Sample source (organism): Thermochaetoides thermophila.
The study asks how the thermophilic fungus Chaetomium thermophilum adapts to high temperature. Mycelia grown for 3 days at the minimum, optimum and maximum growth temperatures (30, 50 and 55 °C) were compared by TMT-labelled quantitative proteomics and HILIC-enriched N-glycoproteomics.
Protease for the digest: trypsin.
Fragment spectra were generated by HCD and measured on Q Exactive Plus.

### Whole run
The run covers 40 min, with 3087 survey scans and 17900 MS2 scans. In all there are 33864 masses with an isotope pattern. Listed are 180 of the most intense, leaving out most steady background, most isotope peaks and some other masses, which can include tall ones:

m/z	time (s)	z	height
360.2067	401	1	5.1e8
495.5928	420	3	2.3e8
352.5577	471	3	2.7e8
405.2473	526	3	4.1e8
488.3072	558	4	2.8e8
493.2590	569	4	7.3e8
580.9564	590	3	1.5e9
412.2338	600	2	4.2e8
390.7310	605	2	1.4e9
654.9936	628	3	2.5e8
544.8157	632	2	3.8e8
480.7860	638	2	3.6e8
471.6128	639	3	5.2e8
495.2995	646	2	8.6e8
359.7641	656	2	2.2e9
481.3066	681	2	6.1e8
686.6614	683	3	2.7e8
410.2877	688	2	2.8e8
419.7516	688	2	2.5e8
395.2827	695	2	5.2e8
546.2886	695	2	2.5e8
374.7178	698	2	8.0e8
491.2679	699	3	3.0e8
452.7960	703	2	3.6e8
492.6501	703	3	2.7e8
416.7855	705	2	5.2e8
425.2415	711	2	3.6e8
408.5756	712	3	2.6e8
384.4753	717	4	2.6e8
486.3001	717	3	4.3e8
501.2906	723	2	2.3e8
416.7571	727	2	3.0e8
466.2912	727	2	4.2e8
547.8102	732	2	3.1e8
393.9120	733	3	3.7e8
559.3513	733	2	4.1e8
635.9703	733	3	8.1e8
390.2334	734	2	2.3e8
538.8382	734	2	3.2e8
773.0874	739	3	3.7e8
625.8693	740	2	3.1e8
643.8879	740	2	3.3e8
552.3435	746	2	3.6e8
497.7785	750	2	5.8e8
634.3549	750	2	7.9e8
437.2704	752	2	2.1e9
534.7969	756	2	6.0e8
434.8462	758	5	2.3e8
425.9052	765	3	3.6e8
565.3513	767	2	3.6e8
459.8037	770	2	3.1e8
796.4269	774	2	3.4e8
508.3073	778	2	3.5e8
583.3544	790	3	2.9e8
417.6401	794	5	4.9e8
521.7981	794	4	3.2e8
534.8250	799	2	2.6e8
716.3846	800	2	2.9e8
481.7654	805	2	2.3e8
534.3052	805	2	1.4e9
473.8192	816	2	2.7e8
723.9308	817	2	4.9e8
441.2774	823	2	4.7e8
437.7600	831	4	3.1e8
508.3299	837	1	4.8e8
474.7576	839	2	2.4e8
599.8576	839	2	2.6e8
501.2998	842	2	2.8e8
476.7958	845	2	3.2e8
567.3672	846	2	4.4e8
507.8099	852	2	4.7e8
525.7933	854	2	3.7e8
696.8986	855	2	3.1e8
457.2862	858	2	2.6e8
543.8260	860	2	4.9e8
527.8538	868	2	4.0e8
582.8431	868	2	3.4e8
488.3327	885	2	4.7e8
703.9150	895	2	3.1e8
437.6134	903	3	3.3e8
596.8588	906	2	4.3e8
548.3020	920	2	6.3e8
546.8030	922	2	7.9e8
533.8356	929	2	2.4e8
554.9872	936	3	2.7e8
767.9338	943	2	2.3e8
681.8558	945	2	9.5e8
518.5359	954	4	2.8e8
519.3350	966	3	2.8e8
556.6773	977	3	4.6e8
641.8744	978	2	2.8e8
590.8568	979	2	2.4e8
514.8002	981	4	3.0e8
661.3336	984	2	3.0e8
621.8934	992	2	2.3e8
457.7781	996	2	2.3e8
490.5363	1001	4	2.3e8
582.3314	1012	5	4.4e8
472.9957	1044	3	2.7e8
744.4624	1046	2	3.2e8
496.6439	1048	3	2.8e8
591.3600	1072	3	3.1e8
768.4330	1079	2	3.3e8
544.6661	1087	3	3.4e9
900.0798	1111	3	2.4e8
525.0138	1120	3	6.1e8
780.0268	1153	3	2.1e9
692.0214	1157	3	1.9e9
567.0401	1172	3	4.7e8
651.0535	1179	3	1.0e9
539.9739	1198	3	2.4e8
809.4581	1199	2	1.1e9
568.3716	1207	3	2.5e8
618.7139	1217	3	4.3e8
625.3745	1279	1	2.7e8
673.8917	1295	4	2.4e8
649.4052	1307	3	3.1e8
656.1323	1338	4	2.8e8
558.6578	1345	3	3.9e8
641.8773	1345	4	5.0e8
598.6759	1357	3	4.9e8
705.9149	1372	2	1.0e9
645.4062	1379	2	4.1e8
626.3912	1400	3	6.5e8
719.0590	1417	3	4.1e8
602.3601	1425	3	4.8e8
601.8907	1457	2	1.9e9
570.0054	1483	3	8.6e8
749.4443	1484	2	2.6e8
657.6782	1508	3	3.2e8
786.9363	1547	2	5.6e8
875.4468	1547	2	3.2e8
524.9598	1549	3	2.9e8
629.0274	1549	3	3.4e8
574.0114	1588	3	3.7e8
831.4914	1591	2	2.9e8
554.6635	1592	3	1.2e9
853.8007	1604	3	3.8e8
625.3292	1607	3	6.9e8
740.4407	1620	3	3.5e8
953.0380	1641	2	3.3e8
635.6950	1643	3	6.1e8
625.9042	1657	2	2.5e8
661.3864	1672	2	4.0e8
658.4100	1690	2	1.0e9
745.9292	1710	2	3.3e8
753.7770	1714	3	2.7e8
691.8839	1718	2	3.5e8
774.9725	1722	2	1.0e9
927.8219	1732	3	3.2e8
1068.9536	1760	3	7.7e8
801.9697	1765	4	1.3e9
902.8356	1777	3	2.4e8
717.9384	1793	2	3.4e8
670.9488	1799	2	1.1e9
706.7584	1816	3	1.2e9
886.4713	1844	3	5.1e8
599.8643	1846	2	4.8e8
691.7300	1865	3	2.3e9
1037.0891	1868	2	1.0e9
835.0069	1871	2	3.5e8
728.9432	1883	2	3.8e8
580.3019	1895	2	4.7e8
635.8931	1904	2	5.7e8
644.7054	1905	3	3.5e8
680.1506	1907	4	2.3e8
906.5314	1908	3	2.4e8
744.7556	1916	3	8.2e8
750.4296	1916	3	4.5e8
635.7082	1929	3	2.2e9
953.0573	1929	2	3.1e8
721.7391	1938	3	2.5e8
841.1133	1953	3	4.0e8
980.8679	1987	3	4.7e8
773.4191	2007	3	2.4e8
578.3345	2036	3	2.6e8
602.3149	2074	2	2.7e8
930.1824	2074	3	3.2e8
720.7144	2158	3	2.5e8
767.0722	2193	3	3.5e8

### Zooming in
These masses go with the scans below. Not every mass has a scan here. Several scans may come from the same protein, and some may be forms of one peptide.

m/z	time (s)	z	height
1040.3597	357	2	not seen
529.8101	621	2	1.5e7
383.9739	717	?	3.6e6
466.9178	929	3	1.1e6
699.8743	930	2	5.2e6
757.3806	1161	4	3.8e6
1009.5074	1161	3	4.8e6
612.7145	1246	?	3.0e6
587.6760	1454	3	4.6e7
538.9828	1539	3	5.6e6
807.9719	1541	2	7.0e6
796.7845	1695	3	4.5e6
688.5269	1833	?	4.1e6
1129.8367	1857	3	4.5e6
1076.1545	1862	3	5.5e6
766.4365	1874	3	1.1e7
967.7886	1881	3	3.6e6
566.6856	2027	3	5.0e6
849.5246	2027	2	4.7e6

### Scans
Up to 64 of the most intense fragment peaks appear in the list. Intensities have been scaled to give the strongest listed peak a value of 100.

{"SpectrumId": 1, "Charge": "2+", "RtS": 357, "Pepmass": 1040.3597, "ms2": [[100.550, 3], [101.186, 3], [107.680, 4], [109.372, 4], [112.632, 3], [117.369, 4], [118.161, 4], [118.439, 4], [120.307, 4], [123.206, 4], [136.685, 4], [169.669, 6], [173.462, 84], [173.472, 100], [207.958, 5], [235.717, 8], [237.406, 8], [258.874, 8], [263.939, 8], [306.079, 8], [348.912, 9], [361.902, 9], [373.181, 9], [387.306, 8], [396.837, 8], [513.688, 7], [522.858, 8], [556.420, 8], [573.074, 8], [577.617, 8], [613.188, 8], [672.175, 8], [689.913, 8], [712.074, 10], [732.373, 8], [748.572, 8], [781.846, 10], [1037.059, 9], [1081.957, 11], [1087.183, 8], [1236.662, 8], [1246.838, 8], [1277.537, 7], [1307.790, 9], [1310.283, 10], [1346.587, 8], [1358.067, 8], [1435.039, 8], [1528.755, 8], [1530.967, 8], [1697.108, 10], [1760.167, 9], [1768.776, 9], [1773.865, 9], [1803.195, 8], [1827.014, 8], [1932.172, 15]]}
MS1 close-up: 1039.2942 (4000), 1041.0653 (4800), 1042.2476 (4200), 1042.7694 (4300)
Peptide matches: no confident match

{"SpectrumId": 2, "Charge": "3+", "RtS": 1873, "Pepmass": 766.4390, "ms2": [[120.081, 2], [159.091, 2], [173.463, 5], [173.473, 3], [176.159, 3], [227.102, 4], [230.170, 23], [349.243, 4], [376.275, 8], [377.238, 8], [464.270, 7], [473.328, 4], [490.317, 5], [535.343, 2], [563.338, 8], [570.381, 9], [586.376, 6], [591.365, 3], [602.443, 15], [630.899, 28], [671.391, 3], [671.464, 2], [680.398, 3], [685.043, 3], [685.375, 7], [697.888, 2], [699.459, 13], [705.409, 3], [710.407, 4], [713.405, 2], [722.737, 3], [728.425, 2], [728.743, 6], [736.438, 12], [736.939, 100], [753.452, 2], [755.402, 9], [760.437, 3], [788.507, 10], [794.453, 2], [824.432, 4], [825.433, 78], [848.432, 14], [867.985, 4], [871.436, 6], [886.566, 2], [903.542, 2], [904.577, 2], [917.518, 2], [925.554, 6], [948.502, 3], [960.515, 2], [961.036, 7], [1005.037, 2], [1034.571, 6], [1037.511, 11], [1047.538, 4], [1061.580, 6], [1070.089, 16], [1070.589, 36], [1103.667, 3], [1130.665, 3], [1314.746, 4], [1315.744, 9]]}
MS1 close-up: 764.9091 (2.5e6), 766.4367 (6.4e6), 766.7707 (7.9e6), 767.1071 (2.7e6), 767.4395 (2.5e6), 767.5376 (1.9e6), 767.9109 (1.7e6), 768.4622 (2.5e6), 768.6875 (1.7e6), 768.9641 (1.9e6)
Peptide matches:
  (tmt)-FSVFDPDK(tmt)DADK(tmt)LL | firm
Protein: CHY-type domain-containing protein (CTHT_0069860, G0SHF7, Chaetomium thermophilum)
Interpreted peaks: 736.939: y9 2+, 825.433: b5, 630.899: y7 2+, 230.170: cleaved tag, 602.443: y3, 848.432: b11 2+, 699.459: y4-H2O, 1037.511: b7, 788.507: y5, 755.402: b9 2+, 377.238: b1, 563.338: b3, 961.036: y13 2+, 464.270: b2, 685.375: int. DPDK(tmt), 871.436: int. PDK(tmt)DAD, 586.376: int. DK(tmt)L, 710.407: b4, 349.243: a1, 867.985: y11 2+, 760.437: prec-H2O 3+, 535.343: a3, 120.081: F immonium, 903.542: y6, 697.888: b8 2+, 794.453: y10 2+, 917.518: y12 2+, 728.425: y9-NH3 2+

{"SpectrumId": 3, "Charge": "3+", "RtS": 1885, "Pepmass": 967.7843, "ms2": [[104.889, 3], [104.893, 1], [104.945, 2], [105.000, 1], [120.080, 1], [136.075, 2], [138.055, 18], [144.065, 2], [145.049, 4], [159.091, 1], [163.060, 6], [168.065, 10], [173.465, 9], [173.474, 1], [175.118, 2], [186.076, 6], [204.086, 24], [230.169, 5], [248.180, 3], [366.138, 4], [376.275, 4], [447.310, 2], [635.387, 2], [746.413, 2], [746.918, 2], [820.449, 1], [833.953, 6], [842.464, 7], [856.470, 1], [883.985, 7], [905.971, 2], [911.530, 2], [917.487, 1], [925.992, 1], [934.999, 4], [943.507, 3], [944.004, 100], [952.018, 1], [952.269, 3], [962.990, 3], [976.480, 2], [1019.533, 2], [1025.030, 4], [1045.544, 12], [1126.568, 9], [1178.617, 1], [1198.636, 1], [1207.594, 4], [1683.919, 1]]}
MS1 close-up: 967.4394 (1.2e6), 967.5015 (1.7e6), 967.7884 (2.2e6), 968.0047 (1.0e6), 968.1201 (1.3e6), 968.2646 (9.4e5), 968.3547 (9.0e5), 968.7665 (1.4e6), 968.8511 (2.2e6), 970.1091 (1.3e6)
Peptide matches:
  (tmt)-AN(HexNAc2Hex5)ASAEYLSFLLR via the M+1 peak | good
Protein: Alkaline phosphatase (CTHT_0027060, G0S6W0, Chaetomium thermophilum)
Interpreted peaks: 944.004: Y1 2+, 204.086: oxonium HexNAc, 138.055: oxonium HexNAc fragment, 1045.544: Y2 2+, 168.065: oxonium HexNAc-2H2O, 1126.568: Y3 2+, 842.464: Y0 2+, 186.076: oxonium HexNAc-H2O, 230.169: cleaved tag, 1207.594: Y4 2+, 366.138: oxonium HexHexNAc, 136.075: Y immonium, 175.118: y1, 144.065: oxonium HexNAc fragment, 635.387: y5, 911.530: y7, 1198.636: y10, 120.080: F immonium, 1683.919: Y0

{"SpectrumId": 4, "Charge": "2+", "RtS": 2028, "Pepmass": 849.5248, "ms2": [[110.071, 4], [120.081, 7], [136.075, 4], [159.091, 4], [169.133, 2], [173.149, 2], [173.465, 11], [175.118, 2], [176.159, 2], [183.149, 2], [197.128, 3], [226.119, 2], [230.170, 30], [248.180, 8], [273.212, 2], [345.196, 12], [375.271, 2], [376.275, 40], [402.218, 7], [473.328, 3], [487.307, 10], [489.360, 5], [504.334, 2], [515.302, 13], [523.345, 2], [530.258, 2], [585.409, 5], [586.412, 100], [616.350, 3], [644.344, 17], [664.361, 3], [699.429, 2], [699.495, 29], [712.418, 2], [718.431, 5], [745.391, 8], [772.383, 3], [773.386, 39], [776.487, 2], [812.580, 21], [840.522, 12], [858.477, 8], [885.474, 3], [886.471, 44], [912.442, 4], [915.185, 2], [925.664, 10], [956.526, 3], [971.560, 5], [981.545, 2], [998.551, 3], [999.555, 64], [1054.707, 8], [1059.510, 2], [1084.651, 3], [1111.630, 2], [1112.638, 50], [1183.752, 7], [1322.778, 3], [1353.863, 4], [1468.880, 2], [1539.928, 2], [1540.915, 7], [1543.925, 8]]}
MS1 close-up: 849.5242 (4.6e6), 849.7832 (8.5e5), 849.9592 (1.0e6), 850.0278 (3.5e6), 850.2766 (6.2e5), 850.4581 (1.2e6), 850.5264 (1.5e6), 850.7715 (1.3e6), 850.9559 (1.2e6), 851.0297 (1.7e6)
Peptide matches:
  (tmt)-DGIEEILLPLK(tmt) | firm
Protein: Putative proteasome protein (CTHT_0010260, G0S0J7, Chaetomium thermophilum)
Interpreted peaks: 586.412: y3, 999.555: b7, 1112.638: b8, 886.471: b6, 376.275: y1, 773.386: b5, 230.170: cleaved tag, 699.495: y4, 812.580: y5, 644.344: b4, 515.302: b3, 345.196: b1, 840.522: prec-H2O 2+, 925.664: y6, 487.307: a3, 858.477: a6, 1054.707: y7, 745.391: a5, 1183.752: y8, 402.218: b2, 489.360: y2, 971.560: a7, 1353.863: y10, 616.350: a4, 1322.778: b10, 1084.651: a8, 981.545: b7-H2O

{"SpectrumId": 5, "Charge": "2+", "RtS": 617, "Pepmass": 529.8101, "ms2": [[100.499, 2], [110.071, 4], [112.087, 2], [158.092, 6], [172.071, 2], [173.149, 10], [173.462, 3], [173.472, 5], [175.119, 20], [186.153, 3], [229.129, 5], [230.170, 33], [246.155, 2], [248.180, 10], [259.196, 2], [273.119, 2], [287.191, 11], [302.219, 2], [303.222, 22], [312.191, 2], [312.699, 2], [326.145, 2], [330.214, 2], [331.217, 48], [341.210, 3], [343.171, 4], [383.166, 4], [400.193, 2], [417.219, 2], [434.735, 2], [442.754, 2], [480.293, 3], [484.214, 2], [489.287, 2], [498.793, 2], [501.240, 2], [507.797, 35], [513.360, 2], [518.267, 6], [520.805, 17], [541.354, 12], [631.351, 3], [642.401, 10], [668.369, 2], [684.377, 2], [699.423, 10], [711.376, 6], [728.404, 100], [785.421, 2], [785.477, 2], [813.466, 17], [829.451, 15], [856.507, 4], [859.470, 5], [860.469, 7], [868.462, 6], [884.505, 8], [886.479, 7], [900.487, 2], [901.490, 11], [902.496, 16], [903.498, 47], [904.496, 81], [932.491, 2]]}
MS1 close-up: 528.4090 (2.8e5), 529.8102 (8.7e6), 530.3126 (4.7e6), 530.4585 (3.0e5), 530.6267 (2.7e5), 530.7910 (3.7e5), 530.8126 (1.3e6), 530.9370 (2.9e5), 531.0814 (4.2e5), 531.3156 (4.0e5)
Peptide matches:
  (tmt)-TPLTGNAR | firm
Protein: Uncharacterized protein (CTHT_0053060, G0SDU8, Chaetomium thermophilum)
Interpreted peaks: 728.404: y7, 331.217: b1, 230.170: cleaved tag, 303.222: a1, 175.119: y1, 520.805: prec-H2O 2+, 813.466: b6, 541.354: b3, 699.423: b5, 642.401: b4, 884.505: b7, 711.376: y7-NH3, 158.092: y1-NH3, 518.267: y5, 229.129: y2-NH3, 856.507: a7, 343.171: y3-NH3, 631.351: y6, 400.193: y4-NH3, 513.360: a3, 246.155: y2, 112.087: R-NH3 immonium, 417.219: y4, 501.240: y5-NH3, 273.119: int. TGN, 312.191: int. PLT, 172.071: int. GN

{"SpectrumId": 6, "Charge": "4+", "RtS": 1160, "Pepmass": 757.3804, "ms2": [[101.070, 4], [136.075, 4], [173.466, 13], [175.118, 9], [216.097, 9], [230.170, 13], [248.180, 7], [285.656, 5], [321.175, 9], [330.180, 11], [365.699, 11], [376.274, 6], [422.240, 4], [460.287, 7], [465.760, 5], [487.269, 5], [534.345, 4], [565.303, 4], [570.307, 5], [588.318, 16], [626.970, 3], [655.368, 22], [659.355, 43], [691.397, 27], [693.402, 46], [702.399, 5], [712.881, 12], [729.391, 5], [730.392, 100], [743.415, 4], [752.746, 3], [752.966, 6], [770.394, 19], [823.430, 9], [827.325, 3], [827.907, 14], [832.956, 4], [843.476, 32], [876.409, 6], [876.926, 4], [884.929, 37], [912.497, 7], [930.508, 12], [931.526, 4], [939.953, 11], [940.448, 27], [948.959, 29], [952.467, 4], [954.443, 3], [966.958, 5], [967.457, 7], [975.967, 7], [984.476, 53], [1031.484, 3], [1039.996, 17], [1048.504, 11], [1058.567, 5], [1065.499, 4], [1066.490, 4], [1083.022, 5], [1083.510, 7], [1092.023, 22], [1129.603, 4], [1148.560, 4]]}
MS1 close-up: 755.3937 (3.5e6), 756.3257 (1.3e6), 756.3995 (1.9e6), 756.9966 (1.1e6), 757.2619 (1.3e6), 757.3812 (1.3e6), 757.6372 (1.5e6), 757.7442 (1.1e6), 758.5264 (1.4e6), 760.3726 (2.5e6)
Peptide matches:
  (tmt)-EQTAALSQAQNDDDK(tmt)EYAETALR via the M+1 peak | firm
Protein: Aminoglycoside phosphotransferase domain-containing protein (CTHT_0039690, G0S4C5, Chaetomium thermophilum)
Interpreted peaks: 730.392: b5, 984.476: y15 2+, 659.355: b4, 884.929: y13 2+, 843.476: b6, 948.959: y14 2+, 940.448: y14-NH3 2+, 1092.023: y17 2+, 655.368: y9 2+, 770.394: y11 2+, 1039.996: y16-NH3 2+, 588.318: b3, 827.907: y12 2+, 230.170: cleaved tag, 712.881: y10 2+, 930.508: b7, 1048.504: y16 2+, 939.953: y14-H2O 2+, 823.430: y7, 216.097: int. SQ, 175.118: y1, 1083.510: y17-NH3 2+, 912.497: b7-H2O, 460.287: y4, 975.967: y15-NH3 2+, 876.409: y13-NH3 2+, 570.307: b3-H2O, 487.269: b2, 1083.022: y17-H2O 2+, 1058.567: b8, 702.399: a5, 952.467: y8, 101.070: Q immonium, 136.075: Y immonium, 1129.603: b9, 1148.560: y18 2+

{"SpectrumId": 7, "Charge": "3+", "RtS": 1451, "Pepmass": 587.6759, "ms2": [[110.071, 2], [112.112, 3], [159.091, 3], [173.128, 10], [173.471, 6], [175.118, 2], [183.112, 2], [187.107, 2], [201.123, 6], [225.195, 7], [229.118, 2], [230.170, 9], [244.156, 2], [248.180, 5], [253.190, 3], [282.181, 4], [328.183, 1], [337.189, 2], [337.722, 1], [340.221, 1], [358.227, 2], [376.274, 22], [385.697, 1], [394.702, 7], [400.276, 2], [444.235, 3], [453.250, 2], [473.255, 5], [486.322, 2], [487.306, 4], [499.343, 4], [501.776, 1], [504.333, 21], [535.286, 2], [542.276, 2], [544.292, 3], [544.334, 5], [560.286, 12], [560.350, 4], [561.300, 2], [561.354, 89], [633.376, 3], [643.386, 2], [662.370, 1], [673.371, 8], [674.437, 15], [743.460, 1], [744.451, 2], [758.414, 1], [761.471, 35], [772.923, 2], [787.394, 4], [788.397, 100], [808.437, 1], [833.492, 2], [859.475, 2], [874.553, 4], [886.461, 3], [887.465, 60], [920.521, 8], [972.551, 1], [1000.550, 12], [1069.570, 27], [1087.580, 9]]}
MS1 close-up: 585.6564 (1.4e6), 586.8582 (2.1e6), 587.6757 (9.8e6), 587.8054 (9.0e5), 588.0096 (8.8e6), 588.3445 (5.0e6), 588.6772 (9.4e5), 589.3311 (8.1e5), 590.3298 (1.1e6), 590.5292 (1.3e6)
Peptide matches:
  (tmt)-QDSIDVISIGQK(tmt) | firm
Protein: Alkaline phosphatase (CTHT_0027060, G0S6W0, Chaetomium thermophilum)
Interpreted peaks: 788.397: b5, 561.354: y3, 887.465: b6, 761.471: y5, 1069.570: b8-H2O, 376.274: y1, 504.333: y2, 674.437: y4, 560.286: b3, 1000.550: b7, 173.128: int. SI-CO, 1087.580: b8, 230.170: cleaved tag, 673.371: b4, 201.123: int. SI, 473.255: b2, 874.553: y6, 229.118: int. ID, 183.112: int. SI-H2O, 542.276: b3-H2O, 859.475: a6, 244.156: y2-NH3 2+, 486.322: y2-H2O, 358.227: b1, 743.460: y5-H2O, 337.722: y4 2+, 972.551: a7

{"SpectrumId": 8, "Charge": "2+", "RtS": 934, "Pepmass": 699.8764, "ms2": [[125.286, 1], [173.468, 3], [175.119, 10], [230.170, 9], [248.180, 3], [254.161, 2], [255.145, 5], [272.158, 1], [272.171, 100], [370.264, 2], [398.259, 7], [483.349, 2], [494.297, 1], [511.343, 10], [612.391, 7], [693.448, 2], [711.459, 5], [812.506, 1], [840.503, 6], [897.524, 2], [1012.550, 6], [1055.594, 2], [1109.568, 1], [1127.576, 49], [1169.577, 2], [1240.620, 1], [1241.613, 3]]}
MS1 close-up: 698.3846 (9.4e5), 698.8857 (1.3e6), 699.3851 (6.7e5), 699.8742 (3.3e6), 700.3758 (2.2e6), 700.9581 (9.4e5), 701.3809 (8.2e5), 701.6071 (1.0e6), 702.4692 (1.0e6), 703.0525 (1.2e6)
Peptide matches:
  (tmt)-PAITVEGDDPR | firm
Protein: CHY-type domain-containing protein (CTHT_0069860, G0SHF7, Chaetomium thermophilum)
Interpreted peaks: 272.171: y2, 1127.576: b9, 511.343: b3, 175.119: y1, 230.170: cleaved tag, 398.259: b2, 612.391: b4, 1012.550: b8, 840.503: b6, 711.459: b5, 255.145: y2-NH3, 483.349: a3, 254.161: y2-H2O, 693.448: b5-H2O, 370.264: a2, 897.524: b7, 1109.568: b9-H2O, 812.506: a6

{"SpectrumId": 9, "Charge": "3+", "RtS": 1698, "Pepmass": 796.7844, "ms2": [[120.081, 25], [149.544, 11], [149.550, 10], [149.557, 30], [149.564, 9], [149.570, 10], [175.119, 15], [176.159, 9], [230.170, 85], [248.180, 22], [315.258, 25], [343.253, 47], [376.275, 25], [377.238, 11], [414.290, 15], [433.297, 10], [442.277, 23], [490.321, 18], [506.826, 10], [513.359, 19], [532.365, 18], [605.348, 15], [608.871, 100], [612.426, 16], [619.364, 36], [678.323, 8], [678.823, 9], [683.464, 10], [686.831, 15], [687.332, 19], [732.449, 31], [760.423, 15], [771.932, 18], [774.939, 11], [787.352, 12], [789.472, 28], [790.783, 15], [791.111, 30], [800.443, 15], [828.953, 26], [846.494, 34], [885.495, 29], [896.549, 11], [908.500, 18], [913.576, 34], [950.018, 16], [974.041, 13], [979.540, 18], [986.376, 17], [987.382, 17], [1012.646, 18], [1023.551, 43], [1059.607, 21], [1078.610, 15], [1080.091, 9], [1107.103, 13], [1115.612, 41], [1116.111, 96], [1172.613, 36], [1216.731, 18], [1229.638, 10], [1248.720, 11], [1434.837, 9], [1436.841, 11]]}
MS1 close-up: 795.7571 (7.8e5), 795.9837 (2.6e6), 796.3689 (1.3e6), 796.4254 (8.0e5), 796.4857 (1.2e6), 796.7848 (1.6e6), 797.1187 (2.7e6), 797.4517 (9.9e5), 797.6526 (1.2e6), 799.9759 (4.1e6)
Peptide matches:
  (tmt)-IFELGGPNDGFVGGK(tmt)PIGR | firm
Protein: Allantoinase-like protein (CTHT_0016720, G0S2C2, Chaetomium thermophilum)
Interpreted peaks: 608.871: y10 2+, 230.170: cleaved tag, 343.253: b1, 1023.551: y18 2+, 619.364: b3, 1172.613: b9, 846.494: b6, 913.576: y7, 732.449: b4, 791.111: prec-NH3 3+, 885.495: y16 2+, 789.472: b5, 828.953: y15 2+, 315.258: a1, 120.081: F immonium, 442.277: y4, 490.321: b2, 1012.646: y8, 771.932: y13 2+, 1216.731: y10, 950.018: y17 2+, 175.119: y1, 800.443: y14 2+, 790.783: prec-H2O 3+, 974.041: b15 2+, 896.549: y7-NH3, 506.826: y8 2+, 1229.638: b10

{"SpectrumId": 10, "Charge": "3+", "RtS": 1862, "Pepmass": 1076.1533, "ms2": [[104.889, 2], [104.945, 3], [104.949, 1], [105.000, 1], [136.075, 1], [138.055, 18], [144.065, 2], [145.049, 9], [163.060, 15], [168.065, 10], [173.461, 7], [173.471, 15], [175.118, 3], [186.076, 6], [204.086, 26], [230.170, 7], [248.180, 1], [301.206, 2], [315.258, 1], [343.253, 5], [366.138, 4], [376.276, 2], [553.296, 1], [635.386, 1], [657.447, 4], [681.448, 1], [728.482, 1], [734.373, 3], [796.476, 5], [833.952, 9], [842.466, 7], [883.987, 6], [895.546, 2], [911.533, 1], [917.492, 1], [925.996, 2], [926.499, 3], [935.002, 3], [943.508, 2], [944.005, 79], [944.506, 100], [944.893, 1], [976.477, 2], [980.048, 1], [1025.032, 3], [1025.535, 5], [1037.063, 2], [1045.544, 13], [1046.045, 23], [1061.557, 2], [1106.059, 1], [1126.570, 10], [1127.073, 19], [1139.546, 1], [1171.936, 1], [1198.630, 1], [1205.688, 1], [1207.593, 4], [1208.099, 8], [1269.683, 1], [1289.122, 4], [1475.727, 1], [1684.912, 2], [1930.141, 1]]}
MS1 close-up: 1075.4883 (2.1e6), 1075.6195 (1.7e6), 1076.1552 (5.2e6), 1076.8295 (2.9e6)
Peptide matches:
  (tmt)-AN(HexNAc2Hex7)ASAEYLSFLLR via the M+2 peak | good
Protein: Alkaline phosphatase (CTHT_0027060, G0S6W0, Chaetomium thermophilum)
Interpreted peaks: 944.506: Y1 2+ iso1, 944.005: Y1 2+, 204.086: oxonium HexNAc, 1046.045: Y2 2+ iso1, 1127.073: Y3 2+ iso1, 138.055: oxonium HexNAc fragment, 1045.544: Y2 2+, 168.065: oxonium HexNAc-2H2O, 1126.570: Y3 2+, 1208.099: Y4 2+ iso1, 230.170: cleaved tag, 842.466: Y0 2+, 186.076: oxonium HexNAc-H2O, 366.138: oxonium HexHexNAc, 1207.593: Y4 2+, 175.118: y1, 144.065: oxonium HexNAc fragment, 301.206: b1, 635.386: y5, 1269.683: y11, 136.075: Y immonium, 911.533: y7

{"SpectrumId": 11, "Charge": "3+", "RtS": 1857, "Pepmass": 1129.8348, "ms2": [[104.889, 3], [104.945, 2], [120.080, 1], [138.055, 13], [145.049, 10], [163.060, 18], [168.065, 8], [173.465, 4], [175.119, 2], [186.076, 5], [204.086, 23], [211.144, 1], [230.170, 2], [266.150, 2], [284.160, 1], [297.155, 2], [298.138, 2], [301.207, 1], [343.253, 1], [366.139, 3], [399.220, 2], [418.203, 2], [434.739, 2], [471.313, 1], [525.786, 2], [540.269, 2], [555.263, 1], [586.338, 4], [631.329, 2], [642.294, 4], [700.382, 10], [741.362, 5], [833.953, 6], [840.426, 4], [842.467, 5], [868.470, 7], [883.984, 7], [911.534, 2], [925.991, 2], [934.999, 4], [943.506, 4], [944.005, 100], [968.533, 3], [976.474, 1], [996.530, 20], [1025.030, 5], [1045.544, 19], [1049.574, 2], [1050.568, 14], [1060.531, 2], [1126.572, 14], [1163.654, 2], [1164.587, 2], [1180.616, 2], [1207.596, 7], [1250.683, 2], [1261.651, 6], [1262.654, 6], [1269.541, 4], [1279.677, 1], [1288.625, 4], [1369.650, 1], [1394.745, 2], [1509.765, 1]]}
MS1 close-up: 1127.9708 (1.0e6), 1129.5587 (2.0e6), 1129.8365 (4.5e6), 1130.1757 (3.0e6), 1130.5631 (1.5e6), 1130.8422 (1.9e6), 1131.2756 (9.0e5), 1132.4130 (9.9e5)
Peptide matches:
  (tmt)-AN(HexNAc2Hex8)ASAEYLSFLLR via the M+1 peak | good
Protein: Alkaline phosphatase (CTHT_0027060, G0S6W0, Chaetomium thermophilum)
Interpreted peaks: 944.005: Y1 2+, 204.086: oxonium HexNAc, 1045.544: Y2 2+, 1126.572: Y3 2+, 138.055: oxonium HexNAc fragment, 168.065: oxonium HexNAc-2H2O, 1207.596: Y4 2+, 186.076: oxonium HexNAc-H2O, 842.467: Y0 2+, 1288.625: Y5 2+, 366.139: oxonium HexHexNAc, 230.170: cleaved tag, 175.119: y1, 911.534: y7, 1180.616: y10-H2O, 120.080: F immonium, 301.207: b1

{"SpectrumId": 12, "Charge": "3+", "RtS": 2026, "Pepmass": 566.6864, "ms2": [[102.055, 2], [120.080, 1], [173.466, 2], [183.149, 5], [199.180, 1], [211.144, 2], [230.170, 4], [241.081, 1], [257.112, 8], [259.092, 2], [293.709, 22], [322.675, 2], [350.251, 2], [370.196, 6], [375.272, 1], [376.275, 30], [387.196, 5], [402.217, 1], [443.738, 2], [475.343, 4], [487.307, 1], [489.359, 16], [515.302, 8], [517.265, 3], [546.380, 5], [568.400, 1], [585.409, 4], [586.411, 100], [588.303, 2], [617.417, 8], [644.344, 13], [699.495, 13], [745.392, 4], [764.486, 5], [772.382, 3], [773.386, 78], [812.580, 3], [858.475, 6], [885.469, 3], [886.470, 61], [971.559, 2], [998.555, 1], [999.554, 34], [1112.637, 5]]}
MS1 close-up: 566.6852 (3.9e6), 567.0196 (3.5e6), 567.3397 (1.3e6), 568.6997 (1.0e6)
Same neutral mass as scan 4, at another charge and at about the same time. Shared peaks include scan 4's b6, b7, b8, y1, y2, y3, y4 and y5.
Peptide matches:
  (tmt)-DGIEEILLPLK(tmt) | firm
Protein: Putative proteasome protein (CTHT_0010260, G0S0J7, Chaetomium thermophilum)
Interpreted peaks: 586.411: y3, 773.386: b5, 886.470: b6, 999.554: b7, 376.275: y1, 293.709: y3 2+, 489.359: y2, 644.344: b4, 699.495: y4, 515.302: b3, 858.475: a6, 183.149: int. LP-CO, 1112.637: b8, 230.170: cleaved tag, 745.392: a5, 812.580: y5, 350.251: y4 2+, 102.055: E immonium, 971.559: a7, 211.144: int. LP, 259.092: int. EE, 568.400: y3-H2O, 487.307: a3, 241.081: int. EE-H2O, 402.217: b2

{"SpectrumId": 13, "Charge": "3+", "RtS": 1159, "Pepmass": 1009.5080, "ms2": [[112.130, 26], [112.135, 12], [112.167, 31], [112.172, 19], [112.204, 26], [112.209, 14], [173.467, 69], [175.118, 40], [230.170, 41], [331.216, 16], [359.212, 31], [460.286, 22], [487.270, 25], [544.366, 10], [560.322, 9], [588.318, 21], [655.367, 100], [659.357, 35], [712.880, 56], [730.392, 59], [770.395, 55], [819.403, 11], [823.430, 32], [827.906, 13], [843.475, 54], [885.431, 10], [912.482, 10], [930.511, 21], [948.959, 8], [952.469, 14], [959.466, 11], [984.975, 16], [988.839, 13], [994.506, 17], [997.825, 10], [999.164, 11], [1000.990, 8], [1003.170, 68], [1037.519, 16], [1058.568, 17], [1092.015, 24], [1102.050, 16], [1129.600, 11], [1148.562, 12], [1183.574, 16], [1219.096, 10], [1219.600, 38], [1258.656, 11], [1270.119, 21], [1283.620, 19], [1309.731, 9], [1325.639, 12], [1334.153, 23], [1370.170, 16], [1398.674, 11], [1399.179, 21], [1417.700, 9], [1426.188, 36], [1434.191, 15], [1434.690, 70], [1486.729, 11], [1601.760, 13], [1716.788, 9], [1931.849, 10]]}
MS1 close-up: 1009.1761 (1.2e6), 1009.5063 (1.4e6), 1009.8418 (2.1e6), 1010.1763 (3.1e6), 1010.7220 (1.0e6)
Peptide matches:
  (tmt)-EQTAALSQAQNDDDK(tmt)EYAETALR via the M+1 peak | firm
Protein: Aminoglycoside phosphotransferase domain-containing protein (CTHT_0039690, G0S4C5, Chaetomium thermophilum)
Interpreted peaks: 655.367: y9 2+, 1003.170: prec-H2O 3+, 730.392: b5, 712.880: y10 2+, 770.395: y11 2+, 843.475: b6, 230.170: cleaved tag, 175.118: y1, 1219.600: y20 2+, 1426.188: b22 2+, 659.357: b4, 823.430: y7, 359.212: b1, 487.270: b2, 1092.015: y17 2+, 1334.153: b20 2+, 460.286: y4, 930.511: b7, 1270.119: y21 2+, 588.318: b3, 1283.620: b19 2+, 1058.568: b8, 1102.050: b16 2+, 1037.519: b15 2+, 1183.574: b17 2+, 331.216: a1, 952.469: y8, 1601.760: b13, 827.906: y12 2+, 1148.562: y18 2+, 1325.639: b20-NH3 2+, 1486.729: b12, 819.403: y12-NH3 2+, 1129.600: b9, 1219.096: b18 2+, 1309.731: y9, 1417.700: b22-NH3 2+, 1716.788: b14, 560.322: a3, 948.959: y14 2+

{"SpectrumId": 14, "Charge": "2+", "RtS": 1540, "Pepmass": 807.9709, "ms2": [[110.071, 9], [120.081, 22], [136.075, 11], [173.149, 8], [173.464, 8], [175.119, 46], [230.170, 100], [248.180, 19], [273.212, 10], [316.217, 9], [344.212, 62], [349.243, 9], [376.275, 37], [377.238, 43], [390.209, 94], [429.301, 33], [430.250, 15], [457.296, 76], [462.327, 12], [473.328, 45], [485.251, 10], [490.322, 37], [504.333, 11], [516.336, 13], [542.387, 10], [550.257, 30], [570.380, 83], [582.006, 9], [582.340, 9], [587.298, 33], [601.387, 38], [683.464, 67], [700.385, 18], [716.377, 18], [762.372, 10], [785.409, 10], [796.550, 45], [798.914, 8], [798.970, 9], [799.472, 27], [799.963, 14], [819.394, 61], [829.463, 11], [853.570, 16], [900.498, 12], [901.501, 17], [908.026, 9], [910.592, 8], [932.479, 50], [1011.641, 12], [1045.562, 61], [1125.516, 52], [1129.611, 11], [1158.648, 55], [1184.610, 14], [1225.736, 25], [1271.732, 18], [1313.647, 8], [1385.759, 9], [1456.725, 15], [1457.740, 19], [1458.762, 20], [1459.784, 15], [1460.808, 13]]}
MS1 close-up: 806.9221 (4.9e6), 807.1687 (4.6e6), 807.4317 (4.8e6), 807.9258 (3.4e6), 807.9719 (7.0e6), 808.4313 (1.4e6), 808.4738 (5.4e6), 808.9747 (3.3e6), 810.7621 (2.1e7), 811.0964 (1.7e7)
Peptide matches:
  (tmt)-NIILLGGTVDSQR | firm
Protein: Putative motor protein (CTHT_0010980, G0S0R6, Chaetomium thermophilum)
Interpreted peaks: 230.170: cleaved tag, 390.209: y3, 570.380: b3, 457.296: b2, 683.464: b4, 344.212: b1, 1045.562: y10, 819.394: y8, 1158.648: y11, 932.479: y9, 175.119: y1, 796.550: b5, 429.301: a2, 1225.736: b10, 1271.732: y12, 853.570: b6, 1011.641: b8, 762.372: y7, 542.387: a3, 798.970: prec-H2O 2+, 316.217: a1, 910.592: b7
Apparently also in the isolation window: (tmt)-AEATNLAVEFYR/2 at m/z 806.93, with 430.250: b2, 485.251: y3, 716.377: b5, 829.463: b6, 900.498: b7

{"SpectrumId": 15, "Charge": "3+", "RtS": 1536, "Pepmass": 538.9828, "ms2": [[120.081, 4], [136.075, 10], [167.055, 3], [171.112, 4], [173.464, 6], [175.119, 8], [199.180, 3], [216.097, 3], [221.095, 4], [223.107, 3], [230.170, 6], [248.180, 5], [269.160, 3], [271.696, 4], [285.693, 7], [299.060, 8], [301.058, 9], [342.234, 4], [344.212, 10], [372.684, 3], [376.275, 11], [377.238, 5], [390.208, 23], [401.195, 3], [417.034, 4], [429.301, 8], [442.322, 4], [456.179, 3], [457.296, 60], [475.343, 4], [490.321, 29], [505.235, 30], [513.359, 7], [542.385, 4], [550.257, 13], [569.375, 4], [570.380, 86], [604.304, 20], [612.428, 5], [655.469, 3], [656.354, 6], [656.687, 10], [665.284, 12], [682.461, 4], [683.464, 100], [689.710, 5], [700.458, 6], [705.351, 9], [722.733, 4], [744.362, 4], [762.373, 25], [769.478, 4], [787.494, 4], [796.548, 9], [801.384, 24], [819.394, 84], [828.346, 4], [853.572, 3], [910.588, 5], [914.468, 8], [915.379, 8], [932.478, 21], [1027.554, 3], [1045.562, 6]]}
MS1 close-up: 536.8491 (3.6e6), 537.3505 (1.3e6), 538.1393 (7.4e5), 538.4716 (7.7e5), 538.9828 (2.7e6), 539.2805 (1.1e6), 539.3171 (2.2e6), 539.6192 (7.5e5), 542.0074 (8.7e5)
The same neutral mass as scan 14, in a different charge state and at about the same time. The peaks in common include that scan's b6, b7, y1, y3, y7, y8, y9 and y10.
Peptide matches:
  (tmt)-NIILLGGTVDSQR | firm
Protein: Putative motor protein (CTHT_0010980, G0S0R6, Chaetomium thermophilum)
Interpreted peaks: 683.464: b4, 570.380: b3, 819.394: y8, 457.296: b2, 505.235: y4, 762.373: y7, 801.384: y8-H2O, 390.208: y3, 932.478: y9, 604.304: y5, 344.212: b1, 796.548: b5, 705.351: y6, 914.468: y9-H2O, 175.119: y1, 429.301: a2, 230.170: cleaved tag, 1045.562: y10, 910.588: b7, 744.362: y7-H2O, 171.112: int. LG, 542.385: a3, 853.572: b6, 655.469: a4, 401.195: y8-H2O 2+, 216.097: int. SQ, 1027.554: y10-H2O, 372.684: y7-H2O 2+

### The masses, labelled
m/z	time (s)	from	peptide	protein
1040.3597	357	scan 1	unknown	-
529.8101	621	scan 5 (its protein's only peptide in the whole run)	(tmt)-TPLTGNAR	Uncharacterized protein (G0SDU8) (rests on one peptide)
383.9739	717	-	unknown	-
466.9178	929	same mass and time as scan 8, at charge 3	(tmt)-PAITVEGDDPR	CHY-type domain-containing protein (G0SHF7)
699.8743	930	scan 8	(tmt)-PAITVEGDDPR	CHY-type domain-containing protein (G0SHF7)
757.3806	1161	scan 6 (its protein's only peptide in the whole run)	(tmt)-EQTAALSQAQNDDDK(tmt)EYAETALR via the M+1 peak	Aminoglycoside phosphotransferase domain-containing protein (G0S4C5) (rests on one peptide)
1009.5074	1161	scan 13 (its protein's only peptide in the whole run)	(tmt)-EQTAALSQAQNDDDK(tmt)EYAETALR via the M+1 peak	Aminoglycoside phosphotransferase domain-containing protein (G0S4C5) (rests on one peptide)
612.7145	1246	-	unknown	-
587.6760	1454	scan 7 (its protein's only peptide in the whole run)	(tmt)-QDSIDVISIGQK(tmt)	Alkaline phosphatase (G0S6W0) (rests on one peptide)
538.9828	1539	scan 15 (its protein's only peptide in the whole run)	(tmt)-NIILLGGTVDSQR	Putative motor protein (G0S0R6) (rests on one peptide)
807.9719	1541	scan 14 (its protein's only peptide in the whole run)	(tmt)-NIILLGGTVDSQR	Putative motor protein (G0S0R6) (rests on one peptide)
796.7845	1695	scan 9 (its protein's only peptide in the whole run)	(tmt)-IFELGGPNDGFVGGK(tmt)PIGR	Allantoinase-like protein (G0S2C2) (rests on one peptide)
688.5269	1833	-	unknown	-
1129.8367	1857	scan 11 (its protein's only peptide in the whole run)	(tmt)-AN(HexNAc2Hex8)ASAEYLSFLLR via the M+1 peak	Alkaline phosphatase (G0S6W0) (rests on one peptide)
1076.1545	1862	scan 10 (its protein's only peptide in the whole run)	(tmt)-AN(HexNAc2Hex7)ASAEYLSFLLR via the M+2 peak	Alkaline phosphatase (G0S6W0) (rests on one peptide)
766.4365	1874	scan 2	(tmt)-FSVFDPDK(tmt)DADK(tmt)LL	CHY-type domain-containing protein (G0SHF7)
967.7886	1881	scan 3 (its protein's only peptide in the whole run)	(tmt)-AN(HexNAc2Hex5)ASAEYLSFLLR via the M+1 peak	Alkaline phosphatase (G0S6W0) (rests on one peptide)
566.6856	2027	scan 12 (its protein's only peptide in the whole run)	(tmt)-DGIEEILLPLK(tmt)	Putative proteasome protein (G0S0J7) (rests on one peptide)
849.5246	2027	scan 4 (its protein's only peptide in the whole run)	(tmt)-DGIEEILLPLK(tmt)	Putative proteasome protein (G0S0J7) (rests on one peptide)

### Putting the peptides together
- Scans 2 and 8: 2 peptides of CHY-type domain-containing protein (CTHT_0069860, G0SHF7, Chaetomium thermophilum). These scans cover residues 82-92 and 112-125 of its 125 residues.
- Scans 3, 7, 10 and 11: 2 peptides of Alkaline phosphatase (CTHT_0027060, G0S6W0, Chaetomium thermophilum). These scans cover residues 810-821 and 976-988 of its 1143 residues.